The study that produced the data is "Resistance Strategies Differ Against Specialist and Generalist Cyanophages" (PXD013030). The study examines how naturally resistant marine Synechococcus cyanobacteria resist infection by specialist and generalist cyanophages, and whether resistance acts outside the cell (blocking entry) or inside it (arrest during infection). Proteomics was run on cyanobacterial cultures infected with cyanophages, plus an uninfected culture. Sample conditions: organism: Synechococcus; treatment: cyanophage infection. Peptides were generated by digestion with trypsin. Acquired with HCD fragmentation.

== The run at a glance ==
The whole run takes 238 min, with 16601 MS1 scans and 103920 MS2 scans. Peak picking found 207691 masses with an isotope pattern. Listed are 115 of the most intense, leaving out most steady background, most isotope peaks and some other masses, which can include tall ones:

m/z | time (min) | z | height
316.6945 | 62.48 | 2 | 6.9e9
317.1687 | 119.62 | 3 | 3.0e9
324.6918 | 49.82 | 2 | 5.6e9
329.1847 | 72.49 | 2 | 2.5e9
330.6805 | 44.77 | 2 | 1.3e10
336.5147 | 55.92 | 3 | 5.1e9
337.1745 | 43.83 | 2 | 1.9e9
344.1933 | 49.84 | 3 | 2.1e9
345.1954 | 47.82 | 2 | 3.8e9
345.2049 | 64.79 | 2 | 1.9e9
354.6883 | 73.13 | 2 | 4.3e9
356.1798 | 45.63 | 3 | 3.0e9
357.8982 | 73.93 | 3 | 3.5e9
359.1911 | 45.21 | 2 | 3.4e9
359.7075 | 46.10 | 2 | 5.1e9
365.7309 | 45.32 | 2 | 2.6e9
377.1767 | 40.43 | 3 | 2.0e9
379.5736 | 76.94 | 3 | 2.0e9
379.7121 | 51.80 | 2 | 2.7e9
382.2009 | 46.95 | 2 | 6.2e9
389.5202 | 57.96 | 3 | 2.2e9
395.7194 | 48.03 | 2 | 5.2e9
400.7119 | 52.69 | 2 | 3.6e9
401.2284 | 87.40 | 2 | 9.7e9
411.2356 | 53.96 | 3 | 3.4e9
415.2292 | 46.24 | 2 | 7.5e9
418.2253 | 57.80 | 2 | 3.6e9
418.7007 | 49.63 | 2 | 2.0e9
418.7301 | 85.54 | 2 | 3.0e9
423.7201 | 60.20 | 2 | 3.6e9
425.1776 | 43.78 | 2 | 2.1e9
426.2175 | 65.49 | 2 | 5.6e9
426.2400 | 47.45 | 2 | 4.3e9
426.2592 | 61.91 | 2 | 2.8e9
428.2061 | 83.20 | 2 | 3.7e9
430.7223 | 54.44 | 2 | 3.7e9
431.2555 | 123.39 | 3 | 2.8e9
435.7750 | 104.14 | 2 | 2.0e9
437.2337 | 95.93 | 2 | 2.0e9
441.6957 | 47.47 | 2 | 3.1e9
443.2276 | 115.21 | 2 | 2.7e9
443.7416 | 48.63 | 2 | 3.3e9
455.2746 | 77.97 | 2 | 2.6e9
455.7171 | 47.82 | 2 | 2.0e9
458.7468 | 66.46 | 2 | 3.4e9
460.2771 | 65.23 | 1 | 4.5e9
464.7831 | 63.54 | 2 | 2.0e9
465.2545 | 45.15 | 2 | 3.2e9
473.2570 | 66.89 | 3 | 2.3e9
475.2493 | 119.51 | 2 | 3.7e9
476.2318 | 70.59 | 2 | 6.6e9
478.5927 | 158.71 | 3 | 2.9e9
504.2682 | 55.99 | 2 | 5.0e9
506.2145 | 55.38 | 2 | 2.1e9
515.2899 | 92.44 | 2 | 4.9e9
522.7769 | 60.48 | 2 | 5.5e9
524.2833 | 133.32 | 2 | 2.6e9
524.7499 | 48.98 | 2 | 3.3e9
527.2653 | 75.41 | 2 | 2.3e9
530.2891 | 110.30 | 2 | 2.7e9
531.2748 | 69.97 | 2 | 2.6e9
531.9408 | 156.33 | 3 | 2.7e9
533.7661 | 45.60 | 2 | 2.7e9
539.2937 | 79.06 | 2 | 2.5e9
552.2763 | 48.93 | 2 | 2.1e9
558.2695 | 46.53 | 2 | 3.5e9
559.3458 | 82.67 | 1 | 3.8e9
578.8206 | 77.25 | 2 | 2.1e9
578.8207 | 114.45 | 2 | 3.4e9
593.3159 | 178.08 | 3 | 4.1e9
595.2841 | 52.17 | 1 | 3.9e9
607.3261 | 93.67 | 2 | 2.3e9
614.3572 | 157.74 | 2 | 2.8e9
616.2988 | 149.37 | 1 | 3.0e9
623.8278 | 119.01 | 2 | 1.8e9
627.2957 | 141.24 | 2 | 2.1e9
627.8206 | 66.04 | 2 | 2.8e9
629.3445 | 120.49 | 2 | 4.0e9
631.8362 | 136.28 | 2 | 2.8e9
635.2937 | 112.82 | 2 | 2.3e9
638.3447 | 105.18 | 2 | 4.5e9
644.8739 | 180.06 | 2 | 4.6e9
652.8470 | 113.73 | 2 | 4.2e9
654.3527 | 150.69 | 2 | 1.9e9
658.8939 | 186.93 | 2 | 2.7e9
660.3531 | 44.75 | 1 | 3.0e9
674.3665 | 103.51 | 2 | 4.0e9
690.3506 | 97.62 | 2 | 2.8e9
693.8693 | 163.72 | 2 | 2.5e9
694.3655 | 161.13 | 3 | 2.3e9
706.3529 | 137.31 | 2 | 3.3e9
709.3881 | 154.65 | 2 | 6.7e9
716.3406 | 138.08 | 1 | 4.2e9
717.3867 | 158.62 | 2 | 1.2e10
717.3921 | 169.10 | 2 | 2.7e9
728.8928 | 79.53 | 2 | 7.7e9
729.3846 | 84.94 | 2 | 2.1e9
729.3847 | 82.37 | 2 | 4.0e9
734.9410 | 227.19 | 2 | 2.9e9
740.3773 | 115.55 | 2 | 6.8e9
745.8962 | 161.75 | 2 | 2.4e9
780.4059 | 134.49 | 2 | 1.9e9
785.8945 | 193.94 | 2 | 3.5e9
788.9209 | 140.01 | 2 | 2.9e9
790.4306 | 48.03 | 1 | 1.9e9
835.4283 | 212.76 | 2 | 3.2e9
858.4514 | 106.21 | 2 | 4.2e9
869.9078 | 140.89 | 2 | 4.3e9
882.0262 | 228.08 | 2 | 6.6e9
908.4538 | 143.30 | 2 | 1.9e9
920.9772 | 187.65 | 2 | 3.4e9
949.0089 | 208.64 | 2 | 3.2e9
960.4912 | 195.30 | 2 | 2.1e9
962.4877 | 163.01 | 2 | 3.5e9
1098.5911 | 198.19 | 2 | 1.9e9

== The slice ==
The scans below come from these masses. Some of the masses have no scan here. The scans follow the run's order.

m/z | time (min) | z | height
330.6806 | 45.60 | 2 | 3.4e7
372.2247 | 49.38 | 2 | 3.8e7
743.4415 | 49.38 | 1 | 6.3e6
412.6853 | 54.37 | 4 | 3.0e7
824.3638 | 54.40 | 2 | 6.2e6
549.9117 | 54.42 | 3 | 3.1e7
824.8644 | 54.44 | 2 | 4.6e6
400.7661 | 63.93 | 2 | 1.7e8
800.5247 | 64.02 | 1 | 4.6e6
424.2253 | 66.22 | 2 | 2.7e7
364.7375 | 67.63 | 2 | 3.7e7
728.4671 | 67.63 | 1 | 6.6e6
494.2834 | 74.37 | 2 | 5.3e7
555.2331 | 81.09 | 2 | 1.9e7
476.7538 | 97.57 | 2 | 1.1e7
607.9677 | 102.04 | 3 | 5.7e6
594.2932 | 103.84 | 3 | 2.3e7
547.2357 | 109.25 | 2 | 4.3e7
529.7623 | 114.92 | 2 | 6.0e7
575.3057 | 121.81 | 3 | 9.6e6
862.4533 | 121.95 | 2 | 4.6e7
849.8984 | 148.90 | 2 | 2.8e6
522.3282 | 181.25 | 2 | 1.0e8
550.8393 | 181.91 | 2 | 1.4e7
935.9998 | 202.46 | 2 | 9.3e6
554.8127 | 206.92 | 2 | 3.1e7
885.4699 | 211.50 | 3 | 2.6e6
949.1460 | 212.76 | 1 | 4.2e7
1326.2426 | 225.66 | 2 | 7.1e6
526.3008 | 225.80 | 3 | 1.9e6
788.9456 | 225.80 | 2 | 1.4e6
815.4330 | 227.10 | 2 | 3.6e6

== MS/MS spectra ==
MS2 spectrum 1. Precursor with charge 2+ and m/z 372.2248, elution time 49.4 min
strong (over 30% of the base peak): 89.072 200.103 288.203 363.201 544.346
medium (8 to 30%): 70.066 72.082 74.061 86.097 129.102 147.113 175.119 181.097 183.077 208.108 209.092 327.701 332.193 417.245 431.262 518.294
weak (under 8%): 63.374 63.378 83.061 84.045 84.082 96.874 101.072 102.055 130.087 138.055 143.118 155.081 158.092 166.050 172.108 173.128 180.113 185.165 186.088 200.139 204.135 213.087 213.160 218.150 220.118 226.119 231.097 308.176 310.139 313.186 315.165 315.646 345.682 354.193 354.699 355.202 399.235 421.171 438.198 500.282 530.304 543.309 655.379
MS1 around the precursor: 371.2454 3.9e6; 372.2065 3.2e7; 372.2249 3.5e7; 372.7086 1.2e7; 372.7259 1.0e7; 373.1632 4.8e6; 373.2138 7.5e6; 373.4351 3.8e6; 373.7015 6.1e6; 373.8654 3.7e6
Explained peaks:
- y1 +K, 147.113
- y3 +GQ, 332.193
- y4 +V, 431.262
- y5 +L, 544.346
- b2 +AQ, 200.103
- b3 +L, 313.186
- y1-H2O, 129.102
- y1-NH3, 130.087
- y3-NH3, 315.165
- y6-NH3, 655.379
- b2-NH3, 183.077
- a2, 172.108
- Imm-V, 72.082
- Imm-Q-NH3, 84.045
- Imm-K-NH3, 84.082
- Imm-L/I, 86.097
- Imm-Q, 101.072
Ranked matches:
#1 AQLVGQK, 90%

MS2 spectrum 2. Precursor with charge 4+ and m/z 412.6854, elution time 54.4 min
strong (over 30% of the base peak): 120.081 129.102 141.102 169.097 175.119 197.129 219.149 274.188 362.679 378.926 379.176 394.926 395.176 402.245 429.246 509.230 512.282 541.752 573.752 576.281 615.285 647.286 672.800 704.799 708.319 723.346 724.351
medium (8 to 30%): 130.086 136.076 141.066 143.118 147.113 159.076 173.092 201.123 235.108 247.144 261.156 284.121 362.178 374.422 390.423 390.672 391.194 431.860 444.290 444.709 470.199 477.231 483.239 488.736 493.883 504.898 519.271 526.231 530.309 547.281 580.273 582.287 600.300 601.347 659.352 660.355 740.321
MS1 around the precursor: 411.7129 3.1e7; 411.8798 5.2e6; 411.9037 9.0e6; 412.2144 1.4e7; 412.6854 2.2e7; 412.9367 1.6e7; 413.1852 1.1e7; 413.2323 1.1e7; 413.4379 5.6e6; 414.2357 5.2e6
Explained peaks:
- y1 +R, 175.119
- y3 +SE, 391.194
- y7++, 444.709
- y8++ +E, 509.230
- y9++ +E, 573.752
- y10++ +F, 647.286
- y10+++, 431.860
- y11++ +D, 704.799
- y11+++, 470.199
- y12++ +A, 740.321
- y12+++, 493.883
- y13+++ +P, 526.231
- y13++++, 394.926
- b2 +AP, 169.097
- y6-NH3, 724.351
- y6-NH3++, 362.679
- y8-CH4SO++, 477.231
- y9-CH4SO++, 541.752
- y10-CH4SO++, 615.285
- y11-CH4SO++, 672.800
- y12-CH4SO++, 708.319
- a2, 141.102
- Imm-F, 120.081
- y13++++ isotope, 395.176
Ranked matches:
#1 APADFEEM[+15.9949]RGHSER, 99%

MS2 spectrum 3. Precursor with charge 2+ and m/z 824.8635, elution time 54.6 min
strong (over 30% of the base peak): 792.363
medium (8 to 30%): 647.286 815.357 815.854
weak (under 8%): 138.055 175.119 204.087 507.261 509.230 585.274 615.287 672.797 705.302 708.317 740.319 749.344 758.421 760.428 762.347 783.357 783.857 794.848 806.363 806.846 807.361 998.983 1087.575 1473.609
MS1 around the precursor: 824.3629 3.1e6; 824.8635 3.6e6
Explained peaks:
- y1 +R, 175.119
- y5, 585.274
- y8++ +EM[+15.9949]R, 509.230
- y10++ +FE, 647.286
- y12++ +AD, 740.319
- b13, 1473.609
- y10-CH4SO++, 615.287
- y12-CH4SO++, 708.317
- prec-CH4SO++, 792.363
- prec-H2O++, 815.357
- prec-NH3++, 815.854
Ranked matches:
#1 APADFEEM[+15.9949]RGHSER as its M+1 isotope, 90%

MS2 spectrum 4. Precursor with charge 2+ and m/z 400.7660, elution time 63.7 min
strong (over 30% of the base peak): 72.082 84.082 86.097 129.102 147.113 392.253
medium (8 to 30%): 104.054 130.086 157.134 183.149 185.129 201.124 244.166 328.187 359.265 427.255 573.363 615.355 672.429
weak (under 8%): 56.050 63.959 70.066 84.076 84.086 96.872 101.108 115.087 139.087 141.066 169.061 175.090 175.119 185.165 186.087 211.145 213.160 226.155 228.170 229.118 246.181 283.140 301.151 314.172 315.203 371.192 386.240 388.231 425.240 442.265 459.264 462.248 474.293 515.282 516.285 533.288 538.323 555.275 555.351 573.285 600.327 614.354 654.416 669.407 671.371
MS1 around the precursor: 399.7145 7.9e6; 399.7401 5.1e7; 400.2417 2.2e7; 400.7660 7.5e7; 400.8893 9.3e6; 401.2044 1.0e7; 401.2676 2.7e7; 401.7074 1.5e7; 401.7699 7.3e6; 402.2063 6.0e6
Explained peaks:
- y1 +K, 147.113
- y2 +V, 246.181
- y3 +L, 359.265
- y4 +D, 474.293
- y5 +V, 573.363
- y6 +V, 672.429
- b2 +KV, 228.170
- b4 +VD, 442.265
- b5 +L, 555.351
- b6 +V, 654.416
- y1-H2O, 129.102
- y1-NH3, 130.086
- b2-NH3, 211.145
- b4-NH3, 425.240
- b5-NH3, 538.323
- a1, 101.108
- prec-NH3++, 392.253
- internal-VVD, 314.172
- internal-VDL, 328.187
- internal-VVDL, 427.255
- Imm-V, 72.082
- Imm-K-NH3, 84.082
- Imm-L/I, 86.097
Ranked matches:
#1 KVVDLVK, 99%

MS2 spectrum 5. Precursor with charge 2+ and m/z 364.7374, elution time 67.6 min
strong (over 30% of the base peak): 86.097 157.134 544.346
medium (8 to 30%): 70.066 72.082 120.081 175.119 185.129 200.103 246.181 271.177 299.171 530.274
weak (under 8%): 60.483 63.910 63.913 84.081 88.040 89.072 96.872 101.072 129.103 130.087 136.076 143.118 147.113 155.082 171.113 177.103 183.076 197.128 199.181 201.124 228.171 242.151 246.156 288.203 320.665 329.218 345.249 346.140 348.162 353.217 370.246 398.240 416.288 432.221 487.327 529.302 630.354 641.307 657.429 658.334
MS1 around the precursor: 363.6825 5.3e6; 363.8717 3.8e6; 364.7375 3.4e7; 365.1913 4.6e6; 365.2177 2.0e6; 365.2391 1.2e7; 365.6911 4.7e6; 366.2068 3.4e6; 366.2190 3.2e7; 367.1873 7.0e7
Explained peaks:
- y1 +K, 147.113
- y2 +V, 246.181
- y3 +V, 345.249
- y4 +A, 416.288
- y5 +A, 487.327
- y6 +G, 544.346
- y7 +L, 657.429
- y7++, 329.218
- b2 +AL, 185.129
- b3 +G, 242.151
- y1-H2O, 129.103
- y1-NH3, 130.087
- y2-H2O, 228.171
- a2, 157.134
- internal-LG-CO, 143.118
- internal-LG, 171.113
- internal-GAA, 200.103
- internal-GAAV, 299.171
- Imm-V, 72.082
- Imm-K-NH3, 84.081
- Imm-L/I, 86.097
Ranked matches:
#1 ALGAAVVK, 99%

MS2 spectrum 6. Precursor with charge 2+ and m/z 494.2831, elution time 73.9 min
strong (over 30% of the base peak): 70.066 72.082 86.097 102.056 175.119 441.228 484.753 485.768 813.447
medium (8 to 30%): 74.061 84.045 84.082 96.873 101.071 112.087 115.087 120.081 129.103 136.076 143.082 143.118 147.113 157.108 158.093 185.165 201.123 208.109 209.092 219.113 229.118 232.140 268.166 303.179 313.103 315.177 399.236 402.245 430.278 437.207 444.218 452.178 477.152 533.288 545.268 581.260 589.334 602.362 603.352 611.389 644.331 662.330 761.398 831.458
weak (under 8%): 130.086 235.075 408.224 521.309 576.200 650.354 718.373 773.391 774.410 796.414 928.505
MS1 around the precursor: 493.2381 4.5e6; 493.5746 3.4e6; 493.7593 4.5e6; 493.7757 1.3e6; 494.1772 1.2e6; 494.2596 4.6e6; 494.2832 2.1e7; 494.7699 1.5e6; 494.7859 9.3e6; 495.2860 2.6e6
Explained peaks:
- y1 +R, 175.119
- y5, 589.334
- y6 +E, 718.373
- y7 +L, 831.458
- b3 +RLE, 399.236
- b5 +VL, 611.389
- b7 +SD, 813.447
- y1-H2O, 157.108
- y1-NH3, 158.093
- b7-NH3, 796.414
- prec-NH3++, 485.768
- Imm-V, 72.082
- Imm-E-H2O, 84.045
- Imm-L/I, 86.097
- Imm-E, 102.056
- Imm-R-NH3, 112.087
Ranked matches:
#1 RLEVLSDR, 99%

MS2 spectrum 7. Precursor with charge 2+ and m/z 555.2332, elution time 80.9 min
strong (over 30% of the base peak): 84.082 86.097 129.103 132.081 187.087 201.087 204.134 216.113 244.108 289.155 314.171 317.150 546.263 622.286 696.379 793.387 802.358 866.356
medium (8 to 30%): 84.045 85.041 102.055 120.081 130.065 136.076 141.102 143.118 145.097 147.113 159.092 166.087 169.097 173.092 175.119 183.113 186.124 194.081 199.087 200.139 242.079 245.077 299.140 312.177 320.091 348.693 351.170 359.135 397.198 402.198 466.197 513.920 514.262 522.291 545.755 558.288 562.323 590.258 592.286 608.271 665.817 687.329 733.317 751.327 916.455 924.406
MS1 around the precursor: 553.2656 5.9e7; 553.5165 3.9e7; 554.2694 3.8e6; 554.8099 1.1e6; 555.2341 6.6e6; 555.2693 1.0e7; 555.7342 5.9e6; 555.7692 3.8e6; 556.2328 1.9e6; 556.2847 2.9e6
Explained peaks:
- y1 +K, 147.113
- y3 +GM[+15.9949], 351.170
- y4 +D, 466.197
- y6 +GV, 622.286
- y7 +E, 751.327
- y8 +D, 866.356
- b2 +GW, 244.108
- b3 +D, 359.135
- y1-H2O, 129.103
- y4-CH4SO, 402.198
- y6-CH4SO, 558.288
- y7-CH4SO, 687.329
- y7-H2O, 733.317
- y8-CH4SO, 802.358
- a2, 216.113
- internal-DGM[+15.9949], 320.091
- Imm-E-H2O, 84.045
- Imm-K-NH3, 84.082
- Imm-E, 102.055
- Imm-W, 159.092
Ranked matches:
#1 GWDEGVDGM[+15.9949]K, 98%

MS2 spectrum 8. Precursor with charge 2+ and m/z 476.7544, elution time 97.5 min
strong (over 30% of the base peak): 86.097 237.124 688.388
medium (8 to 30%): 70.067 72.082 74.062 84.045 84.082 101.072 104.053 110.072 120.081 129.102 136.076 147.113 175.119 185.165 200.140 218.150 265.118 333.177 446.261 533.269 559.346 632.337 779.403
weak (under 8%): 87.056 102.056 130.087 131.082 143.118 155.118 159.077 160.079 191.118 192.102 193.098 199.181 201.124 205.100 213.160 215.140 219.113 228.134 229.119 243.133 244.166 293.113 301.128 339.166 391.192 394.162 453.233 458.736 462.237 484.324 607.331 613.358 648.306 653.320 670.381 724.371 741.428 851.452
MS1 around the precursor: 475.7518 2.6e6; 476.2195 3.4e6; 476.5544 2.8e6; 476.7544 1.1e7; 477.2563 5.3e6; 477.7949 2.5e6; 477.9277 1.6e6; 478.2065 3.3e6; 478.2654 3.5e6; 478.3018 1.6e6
Explained peaks:
- y1 +K, 147.113
- y2 +A, 218.150
- y3 +D, 333.177
- y4 +I, 446.261
- y5 +I, 559.346
- y6 +E, 688.388
- y7 +Y, 851.452
- b2 +TY, 265.118
- b3 +E, 394.162
- y1-H2O, 129.102
- y1-NH3, 130.087
- y2-H2O, 200.140
- y2-NH3, 201.124
- y6-H2O, 670.381
- a2, 237.124
- internal-EI-CO, 215.140
- internal-ID, 229.119
- internal-EI, 243.133
- internal-YE, 293.113
- Imm-E-H2O, 84.045
- Imm-K-NH3, 84.082
- Imm-L/I, 86.097
- Imm-E, 102.056
- Imm-Y, 136.076
Ranked matches:
#1 TYEIIDAK, 99%

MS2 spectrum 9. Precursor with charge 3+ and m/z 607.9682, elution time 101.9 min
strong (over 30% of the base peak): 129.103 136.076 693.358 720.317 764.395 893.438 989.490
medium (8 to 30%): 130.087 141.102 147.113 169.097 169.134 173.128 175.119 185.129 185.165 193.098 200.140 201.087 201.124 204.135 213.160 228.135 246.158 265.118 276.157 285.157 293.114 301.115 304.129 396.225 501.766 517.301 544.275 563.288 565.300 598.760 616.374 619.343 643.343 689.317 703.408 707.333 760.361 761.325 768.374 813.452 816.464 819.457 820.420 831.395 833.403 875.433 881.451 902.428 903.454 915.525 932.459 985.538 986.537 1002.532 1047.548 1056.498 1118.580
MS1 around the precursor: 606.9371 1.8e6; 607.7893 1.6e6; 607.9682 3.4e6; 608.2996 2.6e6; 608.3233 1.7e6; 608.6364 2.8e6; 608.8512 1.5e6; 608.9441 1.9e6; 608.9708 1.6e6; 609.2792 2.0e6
Explained peaks:
- y1 +K, 147.113
- y2 +E, 276.157
- y5 +AAV, 517.301
- y6 +V, 616.374
- y7 +S, 703.408
- y9 +GD, 875.433
- y10 +G, 932.459
- y11 +G, 989.490
- b6, 720.317
- b7 +I, 833.403
- y1-H2O, 129.103
- y1-NH3, 130.087
- b2-NH3, 169.097
Ranked matches:
#1 KGC[+57.0215]C[+57.0215]TIIGGGDSVAAVEK, 99%

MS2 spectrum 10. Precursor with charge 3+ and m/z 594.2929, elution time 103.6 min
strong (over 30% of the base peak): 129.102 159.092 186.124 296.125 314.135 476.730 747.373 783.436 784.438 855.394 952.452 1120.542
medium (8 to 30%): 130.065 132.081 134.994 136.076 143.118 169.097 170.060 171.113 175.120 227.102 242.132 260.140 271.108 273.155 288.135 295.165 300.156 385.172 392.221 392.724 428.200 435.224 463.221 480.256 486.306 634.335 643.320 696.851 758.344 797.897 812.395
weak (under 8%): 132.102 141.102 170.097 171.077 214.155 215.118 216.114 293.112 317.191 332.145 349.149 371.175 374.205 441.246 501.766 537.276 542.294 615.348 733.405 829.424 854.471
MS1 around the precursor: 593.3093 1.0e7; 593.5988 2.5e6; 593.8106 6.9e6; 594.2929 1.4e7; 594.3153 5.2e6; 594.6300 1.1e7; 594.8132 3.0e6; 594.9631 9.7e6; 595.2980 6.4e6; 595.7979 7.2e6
Explained peaks:
- y1 +R, 175.120
- y3 +AA, 317.191
- y4 +Y, 480.256
- y5 +Y, 643.320
- y6 +D, 758.344
- y7 +P, 855.394
- y7++, 428.200
- y8 +P, 952.452
- y8++, 476.730
- y10 +PA, 1120.542
- y13++ +SGK, 696.851
- y14++ +T, 747.373
- y15++ +T, 797.897
- b2 +WT, 288.135
- b8, 829.424
- b3-H2O, 371.175
- b8-NH3, 812.395
- a2, 260.140
- internal-PA-CO, 141.102
- internal-PA, 169.097
- internal-GK, 186.124
- internal-SGK, 273.155
- internal-TSGK, 374.205
- Imm-Y, 136.076
- Imm-W, 159.092
Ranked matches:
#1 WTTSGKPAPPDYYAAR, 99%

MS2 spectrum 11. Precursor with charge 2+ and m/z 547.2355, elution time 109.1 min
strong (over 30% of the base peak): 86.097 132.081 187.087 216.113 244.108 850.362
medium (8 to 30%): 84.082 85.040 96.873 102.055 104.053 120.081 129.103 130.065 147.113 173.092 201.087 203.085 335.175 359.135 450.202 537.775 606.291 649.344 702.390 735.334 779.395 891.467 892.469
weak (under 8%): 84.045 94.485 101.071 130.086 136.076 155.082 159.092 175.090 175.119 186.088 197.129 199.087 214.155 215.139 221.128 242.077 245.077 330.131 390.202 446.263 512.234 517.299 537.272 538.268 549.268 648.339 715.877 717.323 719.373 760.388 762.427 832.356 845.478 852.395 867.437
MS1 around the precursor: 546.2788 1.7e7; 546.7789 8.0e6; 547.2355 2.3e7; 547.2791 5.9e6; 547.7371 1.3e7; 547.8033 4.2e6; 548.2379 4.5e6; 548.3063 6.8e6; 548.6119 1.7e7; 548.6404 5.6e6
Relative to scan 7, the neutral mass is about 16.00 Da lighter. The peaks in common include that scan's b2, b3 and y1. Shifted by that mass: scan 7's y3 to 335.175, y4 to 450.202, y6 to 606.291, y7 to 735.334, y8 to 850.362.
Explained peaks:
- y1 +K, 147.113
- y3 +GM, 335.175
- y4 +D, 450.202
- y5 +V, 549.268
- y6 +G, 606.291
- y7 +E, 735.334
- y8 +D, 850.362
- b2 +GW, 244.108
- b3 +D, 359.135
- y1-H2O, 129.103
- y1-NH3, 130.086
- y7-H2O, 717.323
- y8-H2O, 832.356
- a2, 216.113
- internal-DE, 245.077
- Imm-E-H2O, 84.045
- Imm-K-NH3, 84.082
- Imm-E, 102.055
- Imm-M, 104.053
- Imm-W, 159.092
Ranked matches:
#1 GWDEGVDGMK, 99%
Another precursor seems to contribute: AEELMAAVEK, charge 2, m/z 545.78; its peaks: b2 201.087, b3 330.131, y4 446.263, y5 517.299, y6 648.339

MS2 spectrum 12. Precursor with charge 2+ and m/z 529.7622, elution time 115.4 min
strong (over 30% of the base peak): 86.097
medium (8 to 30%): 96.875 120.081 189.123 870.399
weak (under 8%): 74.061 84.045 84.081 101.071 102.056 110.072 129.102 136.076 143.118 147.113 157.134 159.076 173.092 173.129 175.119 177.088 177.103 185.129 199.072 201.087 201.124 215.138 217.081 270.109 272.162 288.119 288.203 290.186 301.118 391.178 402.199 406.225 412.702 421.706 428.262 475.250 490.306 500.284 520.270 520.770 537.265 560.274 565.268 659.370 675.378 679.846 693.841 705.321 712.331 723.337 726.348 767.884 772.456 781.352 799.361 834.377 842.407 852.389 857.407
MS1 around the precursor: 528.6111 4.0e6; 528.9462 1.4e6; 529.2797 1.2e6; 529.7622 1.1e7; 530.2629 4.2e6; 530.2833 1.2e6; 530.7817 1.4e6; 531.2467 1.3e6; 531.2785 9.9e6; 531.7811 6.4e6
Explained peaks:
- y2 +IG, 189.123
- b4, 402.199
- b5 +Y, 565.268
- b6 +F, 712.331
- b7 +S, 799.361
- b8 +A, 870.399
- b7-H2O, 781.352
- b7-H2O++, 391.178
- b8-H2O, 852.389
- a5, 537.265
- a8, 842.407
- internal-AI-CO, 157.134
- internal-SA, 159.076
- internal-AI, 185.129
- internal-SAI, 272.162
- Imm-E-H2O, 84.045
- Imm-K-NH3, 84.081
- Imm-L/I, 86.097
- Imm-E, 102.056
- Imm-F, 120.081
- Imm-Y, 136.076
Ranked matches:
#1 GSKEYFSAIG, 95%

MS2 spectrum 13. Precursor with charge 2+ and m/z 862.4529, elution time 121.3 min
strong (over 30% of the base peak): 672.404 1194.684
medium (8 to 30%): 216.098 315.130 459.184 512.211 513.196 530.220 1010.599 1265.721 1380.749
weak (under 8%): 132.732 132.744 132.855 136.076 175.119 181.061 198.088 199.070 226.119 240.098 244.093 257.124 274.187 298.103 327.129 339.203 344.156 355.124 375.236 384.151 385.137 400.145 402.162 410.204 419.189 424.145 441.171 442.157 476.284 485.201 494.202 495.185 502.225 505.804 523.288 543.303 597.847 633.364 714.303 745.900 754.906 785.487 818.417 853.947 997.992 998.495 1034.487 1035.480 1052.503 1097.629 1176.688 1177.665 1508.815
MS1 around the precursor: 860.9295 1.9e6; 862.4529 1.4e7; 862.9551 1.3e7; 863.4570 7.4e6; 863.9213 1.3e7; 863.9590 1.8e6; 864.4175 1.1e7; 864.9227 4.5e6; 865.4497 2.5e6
Explained peaks:
- y1 +R, 175.119
- y2 +V, 274.187
- y3 +T, 375.236
- y4 +T, 476.284
- y6 +PV, 672.404
- y7 +L, 785.487
- y9 +PQ, 1010.599
- y9++, 505.804
- y10 +S, 1097.629
- y11 +P, 1194.684
- y11++, 597.847
- y12 +A, 1265.721
- y12++, 633.364
- y13 +D, 1380.749
- y14 +Q, 1508.815
- y14++, 754.906
- b2 +SQ, 216.098
- b3 +Q, 344.156
- b4 +D, 459.184
- b5 +A, 530.220
- b7 +PS, 714.303
- b10 +PQL, 1052.503
- y11-NH3, 1177.665
- y14-H2O++, 745.900
- b2-H2O, 198.088
- b2-NH3, 199.070
- b3-NH3, 327.129
- b4-H2O, 441.171
- b4-NH3, 442.157
- b5-H2O, 512.211
- b5-NH3, 513.196
- b10-H2O, 1034.487
- b10-NH3, 1035.480
- a5, 502.225
- prec-NH3++, 853.947
- internal-PQ, 226.119
- internal-QD, 244.093
- internal-QQ, 257.124
- internal-QDA, 315.130
- internal-PQL, 339.203
- internal-PSPQ, 410.204
- internal-PSPQL, 523.288
Ranked matches:
#1 SQQDAPSPQLPVTTVR, 99%

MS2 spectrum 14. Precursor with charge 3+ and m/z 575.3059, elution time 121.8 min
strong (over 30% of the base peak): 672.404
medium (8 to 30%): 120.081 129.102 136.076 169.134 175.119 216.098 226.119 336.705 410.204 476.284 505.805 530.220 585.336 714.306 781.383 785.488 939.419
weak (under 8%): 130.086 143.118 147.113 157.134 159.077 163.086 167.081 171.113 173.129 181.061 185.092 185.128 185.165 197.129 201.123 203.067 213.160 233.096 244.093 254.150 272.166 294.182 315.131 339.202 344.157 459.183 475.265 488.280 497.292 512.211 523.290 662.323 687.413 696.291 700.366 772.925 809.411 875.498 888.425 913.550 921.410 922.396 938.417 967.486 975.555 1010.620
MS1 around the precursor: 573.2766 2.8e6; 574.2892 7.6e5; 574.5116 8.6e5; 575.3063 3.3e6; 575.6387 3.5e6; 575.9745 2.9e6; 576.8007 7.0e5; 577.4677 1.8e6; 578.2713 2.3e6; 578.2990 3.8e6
The same neutral mass as scan 13, in a different charge state and at about the same time. Shared peaks include that scan's b4, b5, b7, y1, y4, y6, y7 and y9++.
Explained peaks:
- y1 +R, 175.119
- y4 +TTV, 476.284
- y6 +PV, 672.404
- y6++, 336.705
- y7 +L, 785.488
- y8 +Q, 913.550
- y9++ +P, 505.805
- b2 +SQ, 216.098
- b3 +Q, 344.157
- b4 +D, 459.183
- b5 +A, 530.220
- b7 +PS, 714.306
- b9 +PQ, 939.419
- y9-NH3++, 497.292
- b5-H2O, 512.211
- b7-H2O, 696.291
- b9-H2O, 921.410
- b9-NH3, 922.396
- internal-PS-H2O, 167.081
- internal-PV-CO, 169.134
- internal-VT-CO, 173.129
- internal-PS, 185.092
- internal-PV, 197.129
- internal-VT, 201.123
- internal-PQ, 226.119
- internal-QD, 244.093
- internal-QDA, 315.131
- internal-PQL, 339.202
- internal-PSPQ, 410.204
- internal-PSPQL, 523.290
Ranked matches:
#1 SQQDAPSPQLPVTTVR, 99%

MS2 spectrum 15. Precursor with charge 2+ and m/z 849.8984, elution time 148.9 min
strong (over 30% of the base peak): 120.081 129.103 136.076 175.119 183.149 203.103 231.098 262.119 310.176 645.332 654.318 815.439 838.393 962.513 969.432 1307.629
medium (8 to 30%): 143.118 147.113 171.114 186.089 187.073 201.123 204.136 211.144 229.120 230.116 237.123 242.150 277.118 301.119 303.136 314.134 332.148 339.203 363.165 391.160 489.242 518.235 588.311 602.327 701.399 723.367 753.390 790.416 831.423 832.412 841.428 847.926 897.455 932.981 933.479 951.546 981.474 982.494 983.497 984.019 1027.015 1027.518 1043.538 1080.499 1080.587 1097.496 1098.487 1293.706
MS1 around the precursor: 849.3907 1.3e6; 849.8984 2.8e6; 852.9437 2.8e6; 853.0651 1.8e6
Explained peaks:
- y1 +K, 147.113
- y2 +Y, 310.176
- y6, 723.367
- y7 +N[+0.9840], 838.393
- y8 +M, 969.432
- y9 +Q, 1097.496
- y11 +PI, 1307.629
- y11++, 654.318
- b3 +GGF, 262.119
- b4 +E, 391.160
- y1-H2O, 129.103
- a4, 363.165
- internal-PIQ, 339.203
- Imm-F, 120.081
- Imm-Y, 136.076
Ranked matches:
#1 GGFEPIQMN[+0.9840]GQEVYK as its M+1 isotope, 45%

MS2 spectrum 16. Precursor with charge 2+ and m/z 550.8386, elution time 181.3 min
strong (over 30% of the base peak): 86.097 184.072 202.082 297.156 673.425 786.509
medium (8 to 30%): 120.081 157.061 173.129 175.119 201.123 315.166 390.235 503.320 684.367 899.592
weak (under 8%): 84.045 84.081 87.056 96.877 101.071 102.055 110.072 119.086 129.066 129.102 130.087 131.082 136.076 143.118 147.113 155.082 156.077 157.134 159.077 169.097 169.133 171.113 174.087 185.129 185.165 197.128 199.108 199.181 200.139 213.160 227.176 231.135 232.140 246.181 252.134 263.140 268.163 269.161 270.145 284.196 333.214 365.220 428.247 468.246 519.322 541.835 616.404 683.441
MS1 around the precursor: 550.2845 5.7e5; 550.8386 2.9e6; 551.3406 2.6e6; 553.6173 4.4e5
Explained peaks:
- y1 +K, 147.113
- y2 +V, 246.181
- y3 +S, 333.214
- y4 +G, 390.235
- y5 +I, 503.320
- y6 +I, 616.404
- y7 +G, 673.425
- y8 +L, 786.509
- y9 +L, 899.592
- b2 +[+57.0215]-GS, 202.082
- b3 +L, 315.166
- b4 +L, 428.247
- y1-H2O, 129.102
- y1-NH3, 130.087
- b2-H2O, 184.072
- b3-H2O, 297.156
- a1, 87.056
- a2, 174.087
- prec-H2O++, 541.835
- internal-LG-CO, 143.118
- internal-LG, 171.113
- internal-SL-CO, 173.129
- internal-LL-CO, 199.181
- internal-SL, 201.123
- internal-LL, 227.176
- internal-LLG, 284.196
- Imm-K-NH3, 84.081
- Imm-L/I, 86.097
Ranked matches:
#1 [+57.0215]-GSLLGIIGSVK, 65%

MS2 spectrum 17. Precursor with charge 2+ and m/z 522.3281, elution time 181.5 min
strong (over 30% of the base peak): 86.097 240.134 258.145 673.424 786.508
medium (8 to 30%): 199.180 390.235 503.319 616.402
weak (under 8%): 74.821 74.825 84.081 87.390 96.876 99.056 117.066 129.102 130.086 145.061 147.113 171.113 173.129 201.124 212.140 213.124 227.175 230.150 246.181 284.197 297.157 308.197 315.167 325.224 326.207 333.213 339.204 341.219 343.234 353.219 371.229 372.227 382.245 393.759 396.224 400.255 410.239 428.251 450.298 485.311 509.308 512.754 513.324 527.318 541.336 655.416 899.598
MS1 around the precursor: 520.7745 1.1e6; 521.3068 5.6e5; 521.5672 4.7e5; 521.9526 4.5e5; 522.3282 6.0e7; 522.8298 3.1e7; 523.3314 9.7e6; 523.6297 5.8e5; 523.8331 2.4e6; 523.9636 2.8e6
Explained peaks:
- y1 +K, 147.113
- y2 +V, 246.181
- y3 +S, 333.213
- y4 +G, 390.235
- y5 +I, 503.319
- y6 +I, 616.402
- y7 +G, 673.424
- y8 +L, 786.508
- y8++, 393.759
- y9 +L, 899.598
- y9++, 450.298
- b2 +GS, 145.061
- b3 +L, 258.145
- b4 +L, 371.229
- b5 +G, 428.251
- b6 +I, 541.336
- y1-H2O, 129.102
- y1-NH3, 130.086
- y4-H2O, 372.227
- y5-H2O, 485.311
- y7-H2O, 655.416
- b3-H2O, 240.134
- b4-H2O, 353.219
- b5-H2O, 410.239
- a2, 117.066
- a3, 230.150
- a4, 343.234
- a5, 400.255
- prec-H2O++, 513.324
- internal-LG, 171.113
- internal-SL-CO, 173.129
- internal-LL-CO, 199.180
- internal-SL, 201.124
- internal-LL, 227.175
- internal-LLG, 284.197
- internal-GIIG, 341.219
- Imm-K-NH3, 84.081
- Imm-L/I, 86.097
Ranked matches:
#1 GSLLGIIGSVK, 99%

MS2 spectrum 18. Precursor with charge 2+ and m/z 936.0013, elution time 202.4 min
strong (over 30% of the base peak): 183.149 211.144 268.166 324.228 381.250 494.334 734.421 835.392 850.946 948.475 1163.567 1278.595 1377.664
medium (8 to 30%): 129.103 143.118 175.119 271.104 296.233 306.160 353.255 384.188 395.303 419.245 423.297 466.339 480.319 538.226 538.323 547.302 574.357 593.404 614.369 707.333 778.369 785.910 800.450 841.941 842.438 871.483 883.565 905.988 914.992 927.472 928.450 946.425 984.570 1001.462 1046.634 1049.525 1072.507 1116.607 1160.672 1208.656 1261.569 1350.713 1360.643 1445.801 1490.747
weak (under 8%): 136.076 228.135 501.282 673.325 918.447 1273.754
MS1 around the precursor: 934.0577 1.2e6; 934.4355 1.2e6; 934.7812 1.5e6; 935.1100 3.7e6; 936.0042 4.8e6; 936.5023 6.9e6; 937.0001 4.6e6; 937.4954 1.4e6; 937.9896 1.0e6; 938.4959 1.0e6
Explained peaks:
- y1 +R, 175.119
- y2 +M, 306.160
- y3 +L, 419.245
- y5 +GA, 547.302
- y6 +C[+57.0215], 707.333
- y7 +A, 778.369
- y8 +G, 835.392
- y9 +L, 948.475
- y10 +T, 1049.525
- y11 +N, 1163.567
- y12 +D, 1278.595
- y13 +V, 1377.664
- y14 +I, 1490.747
- y16++ +PL, 850.946
- b3 +GIP, 268.166
- b4 +L, 381.250
- b5 +I, 494.334
- b6 +V, 593.404
- y12-NH3, 1261.569
- y13-NH3, 1360.643
- y16-H2O++, 841.941
- y16-NH3++, 842.438
- a2, 143.118
- a4, 353.255
- a5, 466.339
- internal-IP-CO, 183.149
- internal-IP, 211.144
- internal-IPL, 324.228
- internal-PLIV, 423.297
- internal-PLIVD, 538.323
Ranked matches:
#1 GIPLIVDNTLGAC[+57.0215]GALMR, 99%

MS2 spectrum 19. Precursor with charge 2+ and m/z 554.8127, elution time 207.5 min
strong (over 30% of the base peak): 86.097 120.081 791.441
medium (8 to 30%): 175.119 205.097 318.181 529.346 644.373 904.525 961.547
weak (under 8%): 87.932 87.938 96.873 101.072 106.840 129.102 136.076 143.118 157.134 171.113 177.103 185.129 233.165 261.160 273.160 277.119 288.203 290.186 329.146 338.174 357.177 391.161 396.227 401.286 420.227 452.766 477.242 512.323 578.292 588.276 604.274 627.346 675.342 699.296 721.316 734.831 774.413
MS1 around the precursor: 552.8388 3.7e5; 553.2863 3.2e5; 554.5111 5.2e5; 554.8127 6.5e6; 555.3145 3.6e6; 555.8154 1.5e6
Explained peaks:
- y1 +R, 175.119
- y2 +I, 288.203
- y3 +L, 401.286
- y4 +Q, 529.346
- y5 +D, 644.373
- y6 +F, 791.441
- y6++, 396.227
- y7 +I, 904.525
- y7++, 452.766
- y8 +G, 961.547
- b2 +FG, 205.097
- b3 +I, 318.181
- y4-NH3, 512.323
- y5-NH3, 627.346
- y6-NH3, 774.413
- a2, 177.103
- a3, 290.186
- internal-GI-CO, 143.118
- internal-GI, 171.113
- internal-IF-CO, 233.165
- internal-IF, 261.160
- internal-DQL, 357.177
- internal-FDQ, 391.161
- Imm-L/I, 86.097
- Imm-Q, 101.072
- Imm-F, 120.081
Ranked matches:
#1 FGIFDQLIR, 99%

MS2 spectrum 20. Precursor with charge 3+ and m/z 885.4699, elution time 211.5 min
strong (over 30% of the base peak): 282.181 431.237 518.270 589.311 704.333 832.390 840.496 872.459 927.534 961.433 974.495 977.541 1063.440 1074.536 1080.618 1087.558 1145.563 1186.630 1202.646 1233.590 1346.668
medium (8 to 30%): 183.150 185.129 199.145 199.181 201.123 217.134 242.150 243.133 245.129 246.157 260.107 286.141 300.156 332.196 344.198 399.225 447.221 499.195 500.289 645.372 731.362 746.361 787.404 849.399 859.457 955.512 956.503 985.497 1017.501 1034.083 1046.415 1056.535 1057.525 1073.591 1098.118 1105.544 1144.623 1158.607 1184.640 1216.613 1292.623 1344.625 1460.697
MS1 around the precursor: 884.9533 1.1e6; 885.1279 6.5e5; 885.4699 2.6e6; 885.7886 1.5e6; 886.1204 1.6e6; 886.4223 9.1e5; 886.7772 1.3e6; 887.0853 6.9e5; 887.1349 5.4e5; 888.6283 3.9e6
Explained peaks:
- y8, 840.496
- y9 +S, 927.534
- y10 +C[+57.0215], 1087.558
- y11 +V, 1186.630
- y12 +C[+57.0215], 1346.668
- y14 +GG, 1460.697
- y15++ +I, 787.404
- b12, 1080.618
- y24-H2O++, 1184.640
Ranked matches:
#1 VPALAQLSATAGIGGC[+57.0215]VC[+57.0215]SPLEAAALR as its M+1 isotope, 90%

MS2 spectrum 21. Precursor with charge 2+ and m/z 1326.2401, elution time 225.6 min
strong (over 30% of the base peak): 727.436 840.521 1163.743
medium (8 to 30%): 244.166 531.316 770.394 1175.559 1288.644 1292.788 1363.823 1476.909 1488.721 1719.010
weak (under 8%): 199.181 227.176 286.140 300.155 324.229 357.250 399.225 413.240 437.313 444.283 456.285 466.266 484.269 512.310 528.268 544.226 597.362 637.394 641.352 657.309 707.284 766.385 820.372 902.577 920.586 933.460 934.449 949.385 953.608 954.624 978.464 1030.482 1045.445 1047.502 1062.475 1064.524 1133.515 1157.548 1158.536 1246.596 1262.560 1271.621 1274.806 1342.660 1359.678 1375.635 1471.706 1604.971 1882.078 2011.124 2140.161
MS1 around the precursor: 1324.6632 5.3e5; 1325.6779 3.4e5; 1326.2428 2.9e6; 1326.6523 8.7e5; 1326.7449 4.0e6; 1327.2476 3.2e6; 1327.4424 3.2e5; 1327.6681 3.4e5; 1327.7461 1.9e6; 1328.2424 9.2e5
Explained peaks:
- y2 +PK, 244.166
- y3 +L, 357.250
- y4 +S, 444.283
- y5 +S, 531.316
- y7 +PV, 727.436
- y8 +I, 840.521
- y9 +I, 953.608
- y11 +PL, 1163.743
- y12 +E, 1292.788
- y13 +A, 1363.823
- y14 +L, 1476.909
- y15 +Q, 1604.971
- y16 +N, 1719.010
- y17 +Y, 1882.078
- y18 +E, 2011.124
- y19 +E, 2140.161
- b2 +LI, 227.176
- b4 +AD, 413.240
- b5 +V, 512.310
- b6 +E, 641.352
- b7 +E, 770.394
- b8 +Y, 933.460
- b9 +N, 1047.502
- b10 +Q, 1175.559
- b11 +L, 1288.644
- b12 +A, 1359.678
- b13 +E, 1488.721
- b9-NH3, 1030.482
- b10-H2O, 1157.548
- b10-NH3, 1158.536
- b11-NH3, 1271.621
- b12-NH3, 1342.660
- b13-NH3, 1471.706
- a2, 199.181
- internal-ADV, 286.140
- internal-IAD, 300.155
- internal-PLI, 324.229
- internal-IADV, 399.225
- internal-PLII, 437.313
Ranked matches:
#1 LIADVEEYNQLAEPLIIPVSSLPK, 90%

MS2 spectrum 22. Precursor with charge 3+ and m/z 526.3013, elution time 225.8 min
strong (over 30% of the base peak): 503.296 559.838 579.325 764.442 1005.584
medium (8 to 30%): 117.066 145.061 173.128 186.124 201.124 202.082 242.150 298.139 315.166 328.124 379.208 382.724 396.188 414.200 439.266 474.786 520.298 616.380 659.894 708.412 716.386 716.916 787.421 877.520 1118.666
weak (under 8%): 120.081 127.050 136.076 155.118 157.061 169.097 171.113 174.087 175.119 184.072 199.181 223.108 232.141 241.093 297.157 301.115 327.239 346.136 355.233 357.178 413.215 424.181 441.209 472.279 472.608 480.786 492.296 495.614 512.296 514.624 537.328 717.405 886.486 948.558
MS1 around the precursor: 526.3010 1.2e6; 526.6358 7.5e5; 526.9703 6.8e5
Explained peaks:
- y1 +R, 175.119
- y2 +G, 232.141
- y3 +F, 379.208
- y4 +L, 492.296
- y5 +S, 579.325
- y6 +K[+57.0215], 764.442
- y6++, 382.724
- y7 +I, 877.520
- y7++, 439.266
- y8 +A, 948.558
- y8++, 474.786
- y9 +G, 1005.584
- y9++, 503.296
- y10 +I, 1118.666
- y10++, 559.838
- y11++ +L, 616.380
- y12++ +S, 659.894
- y13++ +N, 716.916
- b2 +GS, 145.061
- b4 +NS, 346.136
- b2-H2O, 127.050
- b3-H2O, 241.093
- b4-H2O, 328.124
- b5-H2O, 441.209
- a2, 117.066
- prec-H2O+++, 520.298
- internal-IG, 171.113
- internal-SL-CO, 173.128
- internal-SN-CO, 174.087
- internal-SN-H2O, 184.072
- internal-SL, 201.124
- internal-SN, 202.082
- internal-IGA, 242.150
- internal-NSL-H2O, 297.157
- internal-NSL, 315.166
- internal-LIGA, 355.233
- Imm-F, 120.081
Ranked matches:
#1 GSNSLIGAIK[+57.0215]SLFGR, 90%

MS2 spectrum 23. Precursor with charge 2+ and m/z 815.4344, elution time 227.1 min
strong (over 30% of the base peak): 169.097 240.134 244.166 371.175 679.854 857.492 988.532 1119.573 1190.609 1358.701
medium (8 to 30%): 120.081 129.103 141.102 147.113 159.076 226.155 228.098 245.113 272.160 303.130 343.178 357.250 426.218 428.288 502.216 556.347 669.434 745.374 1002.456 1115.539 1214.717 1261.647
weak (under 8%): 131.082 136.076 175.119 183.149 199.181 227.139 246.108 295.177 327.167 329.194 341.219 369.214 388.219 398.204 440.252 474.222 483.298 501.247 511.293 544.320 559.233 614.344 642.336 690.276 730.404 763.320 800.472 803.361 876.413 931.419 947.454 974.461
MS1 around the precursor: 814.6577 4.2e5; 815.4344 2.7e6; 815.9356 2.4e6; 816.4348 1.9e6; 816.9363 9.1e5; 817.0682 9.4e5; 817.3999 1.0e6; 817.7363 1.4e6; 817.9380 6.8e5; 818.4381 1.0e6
Explained peaks:
- y1 +K, 147.113
- y2 +P, 244.166
- y3 +L, 357.250
- y4 +A, 428.288
- y5 +Q, 556.347
- y6 +L, 669.434
- y7 +M, 800.472
- y8 +G, 857.492
- y9 +M, 988.532
- y10 +M, 1119.573
- y11 +A, 1190.609
- y12 +A, 1261.647
- y13 +P, 1358.701
- y13++, 679.854
- b2 +TG, 159.076
- b3 +I, 272.160
- b4 +P, 369.214
- b5 +A, 440.252
- b6 +A, 511.293
- y1-H2O, 129.103
- y2-H2O, 226.155
- y2-NH3, 227.139
- a2, 131.082
- a4, 341.219
- internal-PA-CO, 141.102
- internal-PA, 169.097
- internal-PAA, 240.134
- internal-PAAM, 371.175
- internal-PAAMM, 502.216
- internal-PAAMMG, 559.233
Ranked matches:
#1 TGIPAAMMGMLQALPK, 99%

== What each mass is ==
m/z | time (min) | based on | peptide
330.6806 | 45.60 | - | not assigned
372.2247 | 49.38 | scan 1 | AQLVGQK
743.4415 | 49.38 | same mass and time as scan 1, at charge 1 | AQLVGQK
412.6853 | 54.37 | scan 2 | APADFEEM[+15.9949]RGHSER
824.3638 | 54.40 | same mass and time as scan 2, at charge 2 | APADFEEM[+15.9949]RGHSER
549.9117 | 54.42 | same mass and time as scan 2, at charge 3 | APADFEEM[+15.9949]RGHSER
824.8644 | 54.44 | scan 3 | APADFEEM[+15.9949]RGHSER as its M+1 isotope
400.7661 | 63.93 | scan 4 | KVVDLVK
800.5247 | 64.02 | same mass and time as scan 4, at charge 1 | KVVDLVK
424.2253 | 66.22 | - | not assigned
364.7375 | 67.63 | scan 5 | ALGAAVVK
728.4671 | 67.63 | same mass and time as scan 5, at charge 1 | ALGAAVVK
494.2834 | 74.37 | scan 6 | RLEVLSDR
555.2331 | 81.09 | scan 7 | GWDEGVDGM[+15.9949]K
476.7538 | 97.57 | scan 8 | TYEIIDAK
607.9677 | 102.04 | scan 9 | KGC[+57.0215]C[+57.0215]TIIGGGDSVAAVEK
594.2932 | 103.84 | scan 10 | WTTSGKPAPPDYYAAR
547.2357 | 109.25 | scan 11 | GWDEGVDGMK
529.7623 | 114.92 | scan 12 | GSKEYFSAIG
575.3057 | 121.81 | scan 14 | SQQDAPSPQLPVTTVR
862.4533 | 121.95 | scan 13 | SQQDAPSPQLPVTTVR
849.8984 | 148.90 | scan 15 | GGFEPIQMN[+0.9840]GQEVYK as its M+1 isotope (only a guess)
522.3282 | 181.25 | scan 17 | GSLLGIIGSVK
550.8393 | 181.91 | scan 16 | [+57.0215]-GSLLGIIGSVK (uncertain)
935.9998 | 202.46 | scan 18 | GIPLIVDNTLGAC[+57.0215]GALMR
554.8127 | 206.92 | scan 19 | FGIFDQLIR
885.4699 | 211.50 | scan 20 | VPALAQLSATAGIGGC[+57.0215]VC[+57.0215]SPLEAAALR as its M+1 isotope
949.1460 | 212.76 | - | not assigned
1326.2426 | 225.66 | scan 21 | LIADVEEYNQLAEPLIIPVSSLPK
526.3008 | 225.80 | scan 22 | GSNSLIGAIK[+57.0215]SLFGR
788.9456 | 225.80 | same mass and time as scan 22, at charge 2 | GSNSLIGAIK[+57.0215]SLFGR
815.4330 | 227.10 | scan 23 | TGIPAAMMGMLQALPK